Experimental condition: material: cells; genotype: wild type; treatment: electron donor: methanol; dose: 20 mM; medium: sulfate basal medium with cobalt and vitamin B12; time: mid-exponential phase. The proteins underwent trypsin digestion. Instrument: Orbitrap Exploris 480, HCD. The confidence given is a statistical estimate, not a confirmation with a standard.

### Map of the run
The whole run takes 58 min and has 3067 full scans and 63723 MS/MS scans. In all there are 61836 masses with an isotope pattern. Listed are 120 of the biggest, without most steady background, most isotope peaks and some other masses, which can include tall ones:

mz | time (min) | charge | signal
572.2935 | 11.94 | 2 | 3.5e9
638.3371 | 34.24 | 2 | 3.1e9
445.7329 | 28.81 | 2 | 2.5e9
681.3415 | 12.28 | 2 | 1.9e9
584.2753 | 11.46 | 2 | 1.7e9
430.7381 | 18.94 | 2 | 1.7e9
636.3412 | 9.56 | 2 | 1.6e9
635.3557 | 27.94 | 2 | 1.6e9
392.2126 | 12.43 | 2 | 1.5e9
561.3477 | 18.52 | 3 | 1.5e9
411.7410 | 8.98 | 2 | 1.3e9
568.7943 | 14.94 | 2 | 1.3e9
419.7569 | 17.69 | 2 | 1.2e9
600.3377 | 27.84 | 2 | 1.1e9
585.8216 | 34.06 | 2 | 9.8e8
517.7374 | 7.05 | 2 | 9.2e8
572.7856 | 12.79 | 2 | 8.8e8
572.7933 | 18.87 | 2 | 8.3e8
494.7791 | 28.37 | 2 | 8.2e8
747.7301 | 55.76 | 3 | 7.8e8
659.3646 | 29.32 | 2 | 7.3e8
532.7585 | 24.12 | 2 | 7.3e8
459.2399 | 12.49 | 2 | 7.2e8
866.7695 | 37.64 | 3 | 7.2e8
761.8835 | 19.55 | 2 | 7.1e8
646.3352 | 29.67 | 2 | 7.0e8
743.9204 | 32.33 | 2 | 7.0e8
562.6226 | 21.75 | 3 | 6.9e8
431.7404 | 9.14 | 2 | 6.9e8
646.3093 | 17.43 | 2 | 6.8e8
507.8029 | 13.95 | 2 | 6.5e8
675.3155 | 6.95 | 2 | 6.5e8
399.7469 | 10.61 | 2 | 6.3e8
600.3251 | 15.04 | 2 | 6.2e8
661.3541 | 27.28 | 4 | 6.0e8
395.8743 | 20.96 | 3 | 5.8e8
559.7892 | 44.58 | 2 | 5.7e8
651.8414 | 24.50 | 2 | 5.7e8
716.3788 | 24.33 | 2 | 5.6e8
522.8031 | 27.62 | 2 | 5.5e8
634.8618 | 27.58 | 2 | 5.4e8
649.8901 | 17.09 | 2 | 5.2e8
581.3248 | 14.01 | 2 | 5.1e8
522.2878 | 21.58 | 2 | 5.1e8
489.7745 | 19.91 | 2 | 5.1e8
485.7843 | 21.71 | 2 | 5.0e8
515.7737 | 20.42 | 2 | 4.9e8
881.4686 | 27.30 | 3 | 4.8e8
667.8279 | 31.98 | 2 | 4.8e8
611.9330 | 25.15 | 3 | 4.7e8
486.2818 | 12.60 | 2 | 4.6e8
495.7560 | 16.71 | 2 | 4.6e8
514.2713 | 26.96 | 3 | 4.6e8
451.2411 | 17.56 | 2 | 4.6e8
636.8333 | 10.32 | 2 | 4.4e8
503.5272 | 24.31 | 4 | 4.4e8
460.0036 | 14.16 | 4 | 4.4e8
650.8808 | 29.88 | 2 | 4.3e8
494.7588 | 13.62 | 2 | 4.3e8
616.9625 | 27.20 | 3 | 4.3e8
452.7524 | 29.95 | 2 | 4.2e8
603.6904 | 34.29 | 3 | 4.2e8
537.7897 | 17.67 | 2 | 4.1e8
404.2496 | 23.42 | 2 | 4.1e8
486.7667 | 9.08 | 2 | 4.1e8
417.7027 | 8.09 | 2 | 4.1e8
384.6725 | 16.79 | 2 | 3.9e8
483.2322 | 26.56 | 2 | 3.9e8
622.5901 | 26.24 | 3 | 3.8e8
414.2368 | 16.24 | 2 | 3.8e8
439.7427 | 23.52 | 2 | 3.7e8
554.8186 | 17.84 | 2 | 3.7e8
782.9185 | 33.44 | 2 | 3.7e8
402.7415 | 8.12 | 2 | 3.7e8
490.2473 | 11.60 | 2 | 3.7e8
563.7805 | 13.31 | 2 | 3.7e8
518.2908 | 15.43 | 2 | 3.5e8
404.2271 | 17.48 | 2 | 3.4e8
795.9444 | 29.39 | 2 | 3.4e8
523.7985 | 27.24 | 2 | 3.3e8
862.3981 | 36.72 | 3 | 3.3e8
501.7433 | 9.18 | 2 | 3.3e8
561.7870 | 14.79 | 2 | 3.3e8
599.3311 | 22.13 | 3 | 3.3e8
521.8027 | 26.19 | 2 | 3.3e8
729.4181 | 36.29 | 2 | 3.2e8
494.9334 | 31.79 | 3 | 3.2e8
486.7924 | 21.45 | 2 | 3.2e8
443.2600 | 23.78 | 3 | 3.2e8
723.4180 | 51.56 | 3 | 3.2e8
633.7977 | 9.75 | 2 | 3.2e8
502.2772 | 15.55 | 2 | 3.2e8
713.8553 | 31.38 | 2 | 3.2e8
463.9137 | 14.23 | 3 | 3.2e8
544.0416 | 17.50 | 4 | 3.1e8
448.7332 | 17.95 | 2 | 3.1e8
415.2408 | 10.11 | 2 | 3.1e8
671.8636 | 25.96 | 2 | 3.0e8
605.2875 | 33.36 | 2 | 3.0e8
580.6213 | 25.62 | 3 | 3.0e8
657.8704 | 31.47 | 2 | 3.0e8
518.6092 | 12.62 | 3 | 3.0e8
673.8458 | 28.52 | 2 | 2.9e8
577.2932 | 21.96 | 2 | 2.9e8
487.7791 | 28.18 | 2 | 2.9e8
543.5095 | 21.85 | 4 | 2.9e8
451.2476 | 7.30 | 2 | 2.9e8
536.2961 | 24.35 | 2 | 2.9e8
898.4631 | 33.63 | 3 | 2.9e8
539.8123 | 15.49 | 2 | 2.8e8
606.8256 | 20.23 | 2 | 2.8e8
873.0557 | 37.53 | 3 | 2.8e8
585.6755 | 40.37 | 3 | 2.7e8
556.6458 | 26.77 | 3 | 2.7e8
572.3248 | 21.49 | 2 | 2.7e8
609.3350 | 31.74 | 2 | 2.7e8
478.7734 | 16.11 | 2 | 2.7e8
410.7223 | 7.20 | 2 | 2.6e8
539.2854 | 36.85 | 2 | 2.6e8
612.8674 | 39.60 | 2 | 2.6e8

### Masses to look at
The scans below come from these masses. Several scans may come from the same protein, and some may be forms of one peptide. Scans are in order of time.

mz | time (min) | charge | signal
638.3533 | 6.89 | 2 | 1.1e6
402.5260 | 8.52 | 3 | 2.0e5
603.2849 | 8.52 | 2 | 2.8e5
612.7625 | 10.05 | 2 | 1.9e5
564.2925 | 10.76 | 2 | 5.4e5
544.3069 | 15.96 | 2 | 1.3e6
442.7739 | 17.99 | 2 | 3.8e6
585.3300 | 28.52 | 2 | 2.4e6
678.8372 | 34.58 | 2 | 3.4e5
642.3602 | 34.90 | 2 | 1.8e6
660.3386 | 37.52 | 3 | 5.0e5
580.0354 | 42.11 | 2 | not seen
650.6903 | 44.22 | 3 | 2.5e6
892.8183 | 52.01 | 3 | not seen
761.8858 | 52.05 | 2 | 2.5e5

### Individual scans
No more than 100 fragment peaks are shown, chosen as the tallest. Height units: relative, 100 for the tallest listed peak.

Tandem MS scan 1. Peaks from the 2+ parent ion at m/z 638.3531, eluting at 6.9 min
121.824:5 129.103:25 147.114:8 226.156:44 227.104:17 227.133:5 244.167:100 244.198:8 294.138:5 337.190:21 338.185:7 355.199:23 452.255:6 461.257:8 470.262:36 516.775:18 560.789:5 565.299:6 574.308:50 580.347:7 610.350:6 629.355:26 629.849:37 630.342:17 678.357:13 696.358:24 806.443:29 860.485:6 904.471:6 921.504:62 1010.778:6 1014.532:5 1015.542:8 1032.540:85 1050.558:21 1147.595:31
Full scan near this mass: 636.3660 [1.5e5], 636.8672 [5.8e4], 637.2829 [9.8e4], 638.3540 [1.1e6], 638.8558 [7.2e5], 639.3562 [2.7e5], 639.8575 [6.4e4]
What each peak is: 147.11: y1 +K, 244.17: y2 +P, 470.26: y4 +PE, 696.36: y6 +PE, 921.50: y8 +PK, 461.26: y8^2, 1050.56: y9 +E, 1147.60: y10 +P, 574.31: y10^2, 226.16: b2 +KP, 355.20: b3 +E, 452.26: b4 +P, 580.35: b5 +K, 806.44: b7 +PE, 1032.54: b9 +PE, 516.78: b9^2, 565.30: b10^2 +P, 129.10: y1-H2O, 678.36: y6-H2O, 904.47: y8-NH3, 337.19: b3-H2O, 1014.53: b9-H2O, 629.36: precursor-H2O^2, 629.85: precursor-NH3^2, 227.10: int(PE)
ID: KPEPKPEPEPK 99%
From: Cell envelope integrity protein TolA (tolA, A0A4P6HNR2, Solidesulfovibrio carbinolicus)

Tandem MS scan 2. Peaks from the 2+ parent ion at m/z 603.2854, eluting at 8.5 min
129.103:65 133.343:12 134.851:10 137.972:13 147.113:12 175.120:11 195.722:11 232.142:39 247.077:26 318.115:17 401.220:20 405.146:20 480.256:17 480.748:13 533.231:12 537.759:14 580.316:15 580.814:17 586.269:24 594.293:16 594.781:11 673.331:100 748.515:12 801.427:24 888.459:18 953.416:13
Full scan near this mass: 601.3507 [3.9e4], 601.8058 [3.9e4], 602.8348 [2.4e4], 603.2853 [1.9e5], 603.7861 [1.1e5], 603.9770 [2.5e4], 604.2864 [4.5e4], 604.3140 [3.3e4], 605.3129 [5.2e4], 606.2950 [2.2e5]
What each peak is: 175.12: y1 +R, 232.14: y2 +G, 673.33: y7, 801.43: y8 +K, 401.22: y8^2, 888.46: y9 +S, 480.26: y10^2 +A, 537.76: y11^2 +D, 247.08: b2 +MD, 318.12: b3 +A, 405.15: b4 +S, 586.27: b6-H2O, 594.78: precursor-NH3^2
ID: MDASKAPSADGR 99%
From: Histidine kinase (C3Y92_02650, A0A4P6HI61, Solidesulfovibrio carbinolicus)

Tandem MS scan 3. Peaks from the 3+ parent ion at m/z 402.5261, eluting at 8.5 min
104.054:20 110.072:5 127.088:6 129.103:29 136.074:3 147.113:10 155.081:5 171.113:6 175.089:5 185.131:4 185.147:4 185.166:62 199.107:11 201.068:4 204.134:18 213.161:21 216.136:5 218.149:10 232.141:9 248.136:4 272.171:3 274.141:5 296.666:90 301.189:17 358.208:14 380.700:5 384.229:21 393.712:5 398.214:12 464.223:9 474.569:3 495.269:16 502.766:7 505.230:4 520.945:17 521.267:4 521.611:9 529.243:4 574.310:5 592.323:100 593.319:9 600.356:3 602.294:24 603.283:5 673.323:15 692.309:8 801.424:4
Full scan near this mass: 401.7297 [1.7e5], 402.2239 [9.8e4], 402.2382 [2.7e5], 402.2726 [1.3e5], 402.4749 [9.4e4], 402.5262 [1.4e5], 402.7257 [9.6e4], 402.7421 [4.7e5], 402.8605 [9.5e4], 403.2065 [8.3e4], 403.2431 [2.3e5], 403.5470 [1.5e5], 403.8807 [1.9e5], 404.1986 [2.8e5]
The same neutral mass as scan 2, at another charge and at about the same time. Shared peaks include that scan's y2, y7 and y8.
What each peak is: 232.14: y2 +GR, 505.23: y5 +SAD, 602.29: y6 +P, 673.32: y7 +A, 801.42: y8 +K, 529.24: y11-NH3^2, 603.28: precursor^2, 104.05: M immonium
ID: MDASKAPSADGR 90%
From: Histidine kinase (C3Y92_02650, A0A4P6HI61, Solidesulfovibrio carbinolicus)

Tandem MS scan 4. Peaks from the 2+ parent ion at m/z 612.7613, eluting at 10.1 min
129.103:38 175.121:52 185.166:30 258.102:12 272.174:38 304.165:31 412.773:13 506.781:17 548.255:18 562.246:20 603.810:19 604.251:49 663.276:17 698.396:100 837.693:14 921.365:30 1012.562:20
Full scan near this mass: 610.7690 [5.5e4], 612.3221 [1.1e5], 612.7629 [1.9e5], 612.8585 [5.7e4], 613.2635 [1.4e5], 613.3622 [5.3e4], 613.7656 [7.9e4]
What each peak is: 175.12: y1 +R, 304.17: y2 +E, 562.25: y4 +EE, 548.26: b4, 663.28: b5 +D, 921.37: b7 +EE, 604.25: precursor-NH3^2
ID: RFEDDEEER 70%; else something else 30%
From: Site-specific integrase (C3Y92_09625, A0A4P6HQG6, Solidesulfovibrio carbinolicus), if the peptide is right

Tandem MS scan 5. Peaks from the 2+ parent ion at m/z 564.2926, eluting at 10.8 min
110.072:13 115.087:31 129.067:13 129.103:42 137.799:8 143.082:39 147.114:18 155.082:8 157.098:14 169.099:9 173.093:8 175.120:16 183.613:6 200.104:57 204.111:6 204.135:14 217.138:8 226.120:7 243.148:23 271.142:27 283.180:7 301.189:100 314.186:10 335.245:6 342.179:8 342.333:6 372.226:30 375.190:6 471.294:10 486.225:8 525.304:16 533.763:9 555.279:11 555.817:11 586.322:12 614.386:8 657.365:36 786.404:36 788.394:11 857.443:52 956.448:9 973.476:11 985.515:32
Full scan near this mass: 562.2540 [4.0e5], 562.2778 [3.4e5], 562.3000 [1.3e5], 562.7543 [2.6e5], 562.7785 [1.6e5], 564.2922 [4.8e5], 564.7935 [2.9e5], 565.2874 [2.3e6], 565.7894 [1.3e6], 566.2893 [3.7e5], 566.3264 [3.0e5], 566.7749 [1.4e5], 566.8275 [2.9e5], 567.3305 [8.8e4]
What each peak is: 147.11: y1 +K, 204.14: y2 +G, 301.19: y3 +P, 372.23: y4 +A, 471.29: y5 +V, 586.32: y6 +D, 657.37: y7 +A, 786.40: y8 +E, 857.44: y9 +A, 143.08: b2 +AA, 200.10: b3 +G, 271.14: b4 +A, 342.18: b5 +A, 129.10: y1-H2O, 283.18: y3-H2O, 115.09: a2, 243.15: a4, 314.19: a5, 129.07: int(AG), 155.08: int(PG), 169.10: int(AP), 226.12: int(APG)
ID: AAGAAEADVAPGK 99%
From: Histidine kinase (C3Y92_02650, A0A4P6HI61, Solidesulfovibrio carbinolicus)

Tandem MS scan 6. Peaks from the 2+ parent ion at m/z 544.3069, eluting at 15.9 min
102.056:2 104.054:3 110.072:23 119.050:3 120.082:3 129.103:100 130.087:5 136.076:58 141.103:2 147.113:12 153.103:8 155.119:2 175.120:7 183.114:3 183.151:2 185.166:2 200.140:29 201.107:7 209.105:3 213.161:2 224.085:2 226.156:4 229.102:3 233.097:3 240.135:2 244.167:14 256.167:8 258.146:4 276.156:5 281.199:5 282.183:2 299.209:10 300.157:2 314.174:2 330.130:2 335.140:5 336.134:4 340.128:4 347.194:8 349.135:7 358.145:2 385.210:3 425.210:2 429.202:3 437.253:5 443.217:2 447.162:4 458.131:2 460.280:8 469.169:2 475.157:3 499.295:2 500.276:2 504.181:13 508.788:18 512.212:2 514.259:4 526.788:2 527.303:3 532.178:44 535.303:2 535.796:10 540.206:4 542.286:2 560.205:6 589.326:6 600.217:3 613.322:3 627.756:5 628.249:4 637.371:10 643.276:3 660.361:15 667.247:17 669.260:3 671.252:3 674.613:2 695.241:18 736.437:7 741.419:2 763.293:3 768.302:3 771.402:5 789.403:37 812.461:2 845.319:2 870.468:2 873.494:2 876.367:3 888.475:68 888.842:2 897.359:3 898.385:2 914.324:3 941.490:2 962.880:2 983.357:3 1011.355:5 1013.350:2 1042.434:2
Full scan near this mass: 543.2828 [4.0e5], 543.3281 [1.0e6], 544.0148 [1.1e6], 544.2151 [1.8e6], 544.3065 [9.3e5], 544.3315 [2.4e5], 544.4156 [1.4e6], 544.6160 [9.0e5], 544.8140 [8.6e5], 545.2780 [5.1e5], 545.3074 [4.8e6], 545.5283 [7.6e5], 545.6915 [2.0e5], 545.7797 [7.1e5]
What each peak is: no ion series assigned
ID: no confident match

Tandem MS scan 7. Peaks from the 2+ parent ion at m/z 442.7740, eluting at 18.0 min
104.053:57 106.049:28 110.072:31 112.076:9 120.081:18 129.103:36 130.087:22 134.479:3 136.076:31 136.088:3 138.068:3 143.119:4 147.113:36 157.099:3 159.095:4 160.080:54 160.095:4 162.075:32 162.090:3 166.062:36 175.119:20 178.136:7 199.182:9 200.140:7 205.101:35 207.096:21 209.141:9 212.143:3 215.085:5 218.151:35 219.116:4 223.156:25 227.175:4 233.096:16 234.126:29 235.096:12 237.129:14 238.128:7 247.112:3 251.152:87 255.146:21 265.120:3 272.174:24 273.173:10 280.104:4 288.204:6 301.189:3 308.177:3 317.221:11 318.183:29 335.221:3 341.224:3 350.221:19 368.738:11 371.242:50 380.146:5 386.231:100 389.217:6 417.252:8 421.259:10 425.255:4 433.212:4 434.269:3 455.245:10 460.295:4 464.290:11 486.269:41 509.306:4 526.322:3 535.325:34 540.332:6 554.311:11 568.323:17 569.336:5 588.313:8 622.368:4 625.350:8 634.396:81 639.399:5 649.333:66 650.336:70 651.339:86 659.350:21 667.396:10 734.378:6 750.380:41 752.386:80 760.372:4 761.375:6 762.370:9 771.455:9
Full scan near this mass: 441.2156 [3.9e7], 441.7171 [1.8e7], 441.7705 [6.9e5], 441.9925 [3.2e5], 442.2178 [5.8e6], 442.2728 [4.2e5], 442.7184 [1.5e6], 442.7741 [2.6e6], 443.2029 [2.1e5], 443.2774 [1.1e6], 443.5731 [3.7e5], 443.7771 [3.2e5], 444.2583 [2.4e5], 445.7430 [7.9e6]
What each peak is: 147.11: y1 +K, 218.15: y2 +A, 317.22: y3 +V, 464.29: y4 +F, 535.33: y5 +A, 634.40: y6 +V, 771.46: y7 +H, 386.23: y7^2, 251.15: b2 +LH, 350.22: b3 +V, 421.26: b4 +A, 568.32: b5 +F, 667.40: b6 +V, 129.10: y1-H2O, 130.09: y1-NH3, 200.14: y2-H2O, 223.16: a2, 540.33: a5, 639.40: a6, 318.18: int(VAF), 417.25: int(VAFV), 455.25: int(HVAF), 110.07: H immonium, 120.08: F immonium
ID: LHVAFVAK 99%
From: LUD domain-containing protein (C3Y92_12610, A0A4P6HLK6, Solidesulfovibrio carbinolicus)
Likely co-fragmented peptide: MTYDVPR [z=2] - 175.12: y1, 233.10: b2, 272.17: y2, 371.24: y3, 486.27: y4, 649.33: y5, 750.38: y6

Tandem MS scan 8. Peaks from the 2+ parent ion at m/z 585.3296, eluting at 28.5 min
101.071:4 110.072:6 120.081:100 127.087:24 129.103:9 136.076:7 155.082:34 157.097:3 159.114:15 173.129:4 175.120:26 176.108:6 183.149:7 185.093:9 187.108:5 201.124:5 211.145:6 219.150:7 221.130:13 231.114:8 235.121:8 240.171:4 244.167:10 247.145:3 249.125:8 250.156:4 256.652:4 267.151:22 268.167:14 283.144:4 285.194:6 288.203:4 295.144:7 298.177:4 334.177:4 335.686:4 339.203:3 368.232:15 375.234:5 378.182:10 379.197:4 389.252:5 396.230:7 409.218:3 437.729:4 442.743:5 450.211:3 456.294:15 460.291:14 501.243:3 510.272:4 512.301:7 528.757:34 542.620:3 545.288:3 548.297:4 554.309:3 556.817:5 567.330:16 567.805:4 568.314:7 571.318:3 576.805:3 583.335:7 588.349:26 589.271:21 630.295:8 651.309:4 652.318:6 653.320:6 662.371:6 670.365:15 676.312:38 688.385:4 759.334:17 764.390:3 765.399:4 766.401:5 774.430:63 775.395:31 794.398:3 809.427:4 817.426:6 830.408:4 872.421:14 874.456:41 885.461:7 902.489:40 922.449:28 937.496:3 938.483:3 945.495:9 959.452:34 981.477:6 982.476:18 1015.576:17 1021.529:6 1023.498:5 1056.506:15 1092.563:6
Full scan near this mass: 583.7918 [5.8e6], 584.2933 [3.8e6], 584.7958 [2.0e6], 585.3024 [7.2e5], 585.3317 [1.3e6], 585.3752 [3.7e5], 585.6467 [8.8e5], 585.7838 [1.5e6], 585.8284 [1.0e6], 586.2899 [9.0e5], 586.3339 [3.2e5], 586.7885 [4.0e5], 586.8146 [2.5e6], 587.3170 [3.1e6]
What each peak is: 175.12: y1 +R, 288.20: y2 +I, 389.25: y3 +T, 460.29: y4 +A, 588.35: y5 +Q, 774.43: y6 +W, 902.49: y7 +Q, 1015.58: y8 +L, 556.82: y9^2 +P, 155.08: b2 +GP, 268.17: b3 +L, 396.23: b4 +Q, 571.32: y5-NH3, 885.46: y7-NH3, 442.74: y7-H2O^2, 250.16: b3-H2O, 379.20: b4-NH3, 127.09: a2, 240.17: a3, 368.23: a4, 339.20: int(PLQ), 101.07: Q immonium
ID: GPLQWQATIR 99%
From: Site-specific integrase (C3Y92_09625, A0A4P6HQG6, Solidesulfovibrio carbinolicus)

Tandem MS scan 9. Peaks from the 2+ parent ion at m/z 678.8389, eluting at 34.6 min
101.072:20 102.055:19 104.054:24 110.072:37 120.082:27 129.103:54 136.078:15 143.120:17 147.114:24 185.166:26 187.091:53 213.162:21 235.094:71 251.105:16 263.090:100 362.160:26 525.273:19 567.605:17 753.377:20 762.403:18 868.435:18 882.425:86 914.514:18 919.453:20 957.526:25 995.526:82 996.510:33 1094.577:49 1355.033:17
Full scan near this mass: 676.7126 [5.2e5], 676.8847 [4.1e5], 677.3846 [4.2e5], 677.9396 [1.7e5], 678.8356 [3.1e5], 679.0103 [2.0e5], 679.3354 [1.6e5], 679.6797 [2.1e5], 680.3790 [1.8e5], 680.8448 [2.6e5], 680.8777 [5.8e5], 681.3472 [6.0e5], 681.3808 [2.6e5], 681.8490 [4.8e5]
What each peak is: 147.11: y1 +K, 525.27: y4 +SQY, 753.38: y6 +DL, 882.43: y7 +E, 995.53: y8 +L, 1094.58: y9 +V, 263.09: b2 +MM, 362.16: b3 +V, 129.10: y1-H2O, 235.09: a2, 185.17: int(VL-CO), 213.16: int(VL), 101.07: Q immonium, 102.06: E immonium, 104.05: M immonium, 136.08: Y immonium
ID: MMVLEDLSQYK 99%
From: Medium-chain acyl-CoA synthetase (SAMN02745218_02718, A0A1M5D481, Desulfofundulus australicus)

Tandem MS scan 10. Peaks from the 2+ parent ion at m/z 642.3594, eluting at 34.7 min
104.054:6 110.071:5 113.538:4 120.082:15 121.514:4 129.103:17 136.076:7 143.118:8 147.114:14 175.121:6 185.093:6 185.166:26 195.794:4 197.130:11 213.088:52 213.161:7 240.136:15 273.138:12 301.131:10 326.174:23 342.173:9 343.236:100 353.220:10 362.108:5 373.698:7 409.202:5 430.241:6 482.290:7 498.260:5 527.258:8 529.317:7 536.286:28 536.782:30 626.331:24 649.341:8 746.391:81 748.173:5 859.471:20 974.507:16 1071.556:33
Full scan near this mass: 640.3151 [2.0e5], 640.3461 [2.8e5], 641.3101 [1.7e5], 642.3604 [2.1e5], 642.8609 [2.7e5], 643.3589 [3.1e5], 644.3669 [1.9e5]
What each peak is: 175.12: y1 +R, 649.34: y5, 746.39: y6 +P, 373.70: y6^2, 859.47: y7 +L, 430.24: y7^2, 974.51: y8 +D, 1071.56: y9 +P, 536.29: y9^2, 213.16: b2 +LV, 185.17: a2, 326.17: int(PDL), 104.05: M immonium, 536.78: y9^2 M+1
ID: LVPDLPTMLER 99%
From: LUD domain-containing protein (C3Y92_12610, A0A4P6HLK6, Solidesulfovibrio carbinolicus)

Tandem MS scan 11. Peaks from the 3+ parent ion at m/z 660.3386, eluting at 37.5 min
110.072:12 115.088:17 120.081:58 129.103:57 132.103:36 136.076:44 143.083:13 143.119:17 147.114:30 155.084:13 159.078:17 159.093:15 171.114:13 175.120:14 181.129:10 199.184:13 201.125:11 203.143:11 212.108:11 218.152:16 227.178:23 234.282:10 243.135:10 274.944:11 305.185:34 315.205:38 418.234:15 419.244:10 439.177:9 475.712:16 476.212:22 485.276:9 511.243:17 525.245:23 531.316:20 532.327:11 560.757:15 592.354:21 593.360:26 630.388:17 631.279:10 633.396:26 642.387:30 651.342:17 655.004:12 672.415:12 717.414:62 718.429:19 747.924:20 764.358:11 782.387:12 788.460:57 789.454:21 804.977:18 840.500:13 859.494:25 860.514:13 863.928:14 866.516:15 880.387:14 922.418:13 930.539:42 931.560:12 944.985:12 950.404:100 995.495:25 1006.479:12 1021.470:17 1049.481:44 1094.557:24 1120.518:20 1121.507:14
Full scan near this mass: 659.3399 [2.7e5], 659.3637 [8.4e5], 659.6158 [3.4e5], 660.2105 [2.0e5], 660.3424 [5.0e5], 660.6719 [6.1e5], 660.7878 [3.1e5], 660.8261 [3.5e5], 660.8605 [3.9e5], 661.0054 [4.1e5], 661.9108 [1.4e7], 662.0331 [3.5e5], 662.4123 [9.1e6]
What each peak is: 147.11: y1 +K, 218.15: y2 +A, 418.23: y4 +AE, 531.32: y5 +L, 630.39: y6 +V, 717.41: y7 +S, 788.46: y8 +A, 859.49: y9 +A, 930.54: y10 +A, 439.18: b3 +WDH, 950.40: b8, 475.71: b8^2, 1049.48: b9 +V, 525.25: b9^2, 1120.52: b10 +A, 560.76: b10^2, 129.10: y1-H2O, 201.13: y2-NH3, 922.42: a8, 110.07: H immonium, 159.09: W immonium
ID: WDHPDLDAVAAASVLAEAK 99%
From: LUD domain-containing protein (C3Y92_12610, A0A4P6HLK6, Solidesulfovibrio carbinolicus)

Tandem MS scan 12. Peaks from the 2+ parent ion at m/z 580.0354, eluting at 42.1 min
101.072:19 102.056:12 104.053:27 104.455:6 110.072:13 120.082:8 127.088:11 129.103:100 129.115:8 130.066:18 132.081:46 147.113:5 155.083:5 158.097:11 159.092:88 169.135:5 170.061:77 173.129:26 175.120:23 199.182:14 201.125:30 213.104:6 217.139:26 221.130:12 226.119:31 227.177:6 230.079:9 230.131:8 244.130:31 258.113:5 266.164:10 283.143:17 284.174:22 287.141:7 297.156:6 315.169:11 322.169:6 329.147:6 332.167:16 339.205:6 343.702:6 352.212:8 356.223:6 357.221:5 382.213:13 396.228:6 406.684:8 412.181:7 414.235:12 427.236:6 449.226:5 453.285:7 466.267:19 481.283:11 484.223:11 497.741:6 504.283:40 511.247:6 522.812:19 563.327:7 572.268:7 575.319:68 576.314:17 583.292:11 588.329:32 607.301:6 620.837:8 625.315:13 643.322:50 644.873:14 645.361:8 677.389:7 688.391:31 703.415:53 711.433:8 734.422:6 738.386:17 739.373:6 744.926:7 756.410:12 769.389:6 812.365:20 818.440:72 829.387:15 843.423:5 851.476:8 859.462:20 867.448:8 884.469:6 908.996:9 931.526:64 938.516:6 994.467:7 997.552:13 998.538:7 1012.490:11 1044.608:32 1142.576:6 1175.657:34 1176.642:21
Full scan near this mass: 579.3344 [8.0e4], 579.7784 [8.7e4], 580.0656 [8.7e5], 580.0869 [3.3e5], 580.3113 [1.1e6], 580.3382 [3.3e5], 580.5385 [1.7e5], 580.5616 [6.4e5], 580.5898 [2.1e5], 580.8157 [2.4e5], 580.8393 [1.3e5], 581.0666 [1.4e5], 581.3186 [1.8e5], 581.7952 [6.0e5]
What each peak is: no ion series assigned
ID: no reliable match
Seems to contain ions of: WADKVGGDISIMLLDKASLER [z=4] - 175.12: y1, 575.32: y5, 818.44: y7, 829.39: b8, 931.53: y8, 1044.61: y9

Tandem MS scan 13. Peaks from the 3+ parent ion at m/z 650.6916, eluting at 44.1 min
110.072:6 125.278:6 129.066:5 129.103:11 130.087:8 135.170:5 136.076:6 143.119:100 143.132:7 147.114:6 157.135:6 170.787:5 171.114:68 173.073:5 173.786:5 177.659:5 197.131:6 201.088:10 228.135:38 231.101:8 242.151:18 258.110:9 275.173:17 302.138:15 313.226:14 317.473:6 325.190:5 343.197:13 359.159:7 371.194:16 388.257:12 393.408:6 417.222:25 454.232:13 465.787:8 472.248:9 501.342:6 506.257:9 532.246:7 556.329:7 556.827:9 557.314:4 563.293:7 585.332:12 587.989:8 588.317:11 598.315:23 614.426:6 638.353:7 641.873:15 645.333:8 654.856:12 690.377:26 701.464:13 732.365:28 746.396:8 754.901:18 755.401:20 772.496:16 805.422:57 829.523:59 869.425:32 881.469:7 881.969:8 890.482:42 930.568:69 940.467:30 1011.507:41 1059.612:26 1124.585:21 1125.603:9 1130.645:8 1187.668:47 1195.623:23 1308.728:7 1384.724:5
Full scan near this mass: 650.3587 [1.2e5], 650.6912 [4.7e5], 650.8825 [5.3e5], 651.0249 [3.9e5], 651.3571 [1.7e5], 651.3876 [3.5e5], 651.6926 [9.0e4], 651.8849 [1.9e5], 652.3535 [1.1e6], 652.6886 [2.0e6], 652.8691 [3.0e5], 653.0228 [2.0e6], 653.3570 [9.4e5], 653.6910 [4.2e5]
What each peak is: 417.22: y4, 532.25: y5 +D, 645.33: y6 +L, 732.37: y7 +S, 869.43: y8 +H, 940.47: y9 +A, 1011.51: y10 +A, 506.26: y10^2, 1124.59: y11 +L, 1195.62: y12 +A, 598.32: y12^2, 654.86: y13^2 +L, 690.38: y14^2 +A, 754.90: y15^2 +E, 805.42: y16^2 +T, 890.48: y18^2 +GL, 171.11: b2 +AV, 228.14: b3 +G, 881.47: y18-H2O^2, 881.97: y18-NH3^2, 143.12: a2, 201.09: int(EA), 302.14: int(TEA), 110.07: H immonium, 755.40: y15^2 M+1
ID: AVGLTEALALAAHSLDGQGR 99%
From: Histidine kinase (C3Y92_02650, A0A4P6HI61, Solidesulfovibrio carbinolicus)
Likely co-fragmented peptide: IGAETGASILLGAK [z=2] - 147.11: y1, 242.15: b3, 275.17: y3, 371.19: b4, 388.26: y4, 501.34: y5, 614.43: y6, 701.46: y7, 772.50: y8, 829.52: y9, 930.57: y10, 1059.61: y11, 1130.65: y12, 1187.67: y13

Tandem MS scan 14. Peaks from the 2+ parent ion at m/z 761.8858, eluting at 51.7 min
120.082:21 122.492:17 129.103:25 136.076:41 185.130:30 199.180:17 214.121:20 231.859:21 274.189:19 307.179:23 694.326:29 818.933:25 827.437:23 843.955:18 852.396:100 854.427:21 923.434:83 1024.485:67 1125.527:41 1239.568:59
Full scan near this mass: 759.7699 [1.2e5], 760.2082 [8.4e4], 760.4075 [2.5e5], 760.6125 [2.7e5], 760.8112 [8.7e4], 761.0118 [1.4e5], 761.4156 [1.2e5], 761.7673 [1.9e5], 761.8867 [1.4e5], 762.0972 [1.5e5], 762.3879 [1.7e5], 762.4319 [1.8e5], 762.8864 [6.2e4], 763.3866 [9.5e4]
What each peak is: no ion series assigned
ID: unassigned

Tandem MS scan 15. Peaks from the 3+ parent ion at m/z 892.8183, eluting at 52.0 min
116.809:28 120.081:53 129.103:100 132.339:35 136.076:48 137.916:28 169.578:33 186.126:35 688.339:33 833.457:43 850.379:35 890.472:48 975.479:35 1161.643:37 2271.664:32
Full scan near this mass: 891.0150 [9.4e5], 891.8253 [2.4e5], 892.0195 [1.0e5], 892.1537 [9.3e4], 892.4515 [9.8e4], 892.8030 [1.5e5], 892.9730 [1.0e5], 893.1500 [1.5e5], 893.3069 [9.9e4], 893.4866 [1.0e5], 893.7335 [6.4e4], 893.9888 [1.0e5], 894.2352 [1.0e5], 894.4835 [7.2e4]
What each peak is: 833.46: y7, 890.47: y8 +G, 1161.64: y11 +TGL, 120.08: F immonium
ID: KPGGGVADFQGFAAVLTGLGPTFELAR 60%; else something else 40%
From: LUD domain-containing protein (C3Y92_12610, A0A4P6HLK6, Solidesulfovibrio carbinolicus), if the peptide is right

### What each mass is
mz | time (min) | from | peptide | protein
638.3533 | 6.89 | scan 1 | KPEPKPEPEPK | tolA
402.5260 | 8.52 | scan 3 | MDASKAPSADGR | Histidine kinase (A0A4P6HI61)
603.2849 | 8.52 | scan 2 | MDASKAPSADGR | Histidine kinase (A0A4P6HI61)
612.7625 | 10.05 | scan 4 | RFEDDEEER (uncertain) | Site-specific integrase (A0A4P6HQG6), if the peptide is right
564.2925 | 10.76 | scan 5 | AAGAAEADVAPGK | Histidine kinase (A0A4P6HI61)
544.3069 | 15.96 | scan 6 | unknown | -
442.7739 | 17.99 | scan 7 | LHVAFVAK | LUD domain-containing protein (A0A4P6HLK6)
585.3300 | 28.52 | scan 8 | GPLQWQATIR | Site-specific integrase (A0A4P6HQG6)
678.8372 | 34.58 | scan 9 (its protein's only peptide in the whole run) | MMVLEDLSQYK | Medium-chain acyl-CoA synthetase (A0A1M5D481) (rests on one peptide)
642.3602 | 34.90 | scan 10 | LVPDLPTMLER | LUD domain-containing protein (A0A4P6HLK6)
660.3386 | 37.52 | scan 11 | WDHPDLDAVAAASVLAEAK | LUD domain-containing protein (A0A4P6HLK6)
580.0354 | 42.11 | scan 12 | unknown | -
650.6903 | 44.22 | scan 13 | AVGLTEALALAAHSLDGQGR | Histidine kinase (A0A4P6HI61)
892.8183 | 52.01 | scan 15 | KPGGGVADFQGFAAVLTGLGPTFELAR (uncertain) | LUD domain-containing protein (A0A4P6HLK6), if the peptide is right
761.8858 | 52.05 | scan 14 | unknown | -

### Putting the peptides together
- Scans 2, 3, 5 and 13: 3 peptides of Histidine kinase (C3Y92_02650, A0A4P6HI61, Solidesulfovibrio carbinolicus). These scans cover residues 1-12, 80-99 and 202-214 of its 239 residues.
- Scans 7, 10 and 11: 3 peptides of LUD domain-containing protein (C3Y92_12610, A0A4P6HLK6, Solidesulfovibrio carbinolicus). These scans cover residues 82-100, 155-162 and 165-175 of its 219 residues. Scan 15 may belong here too.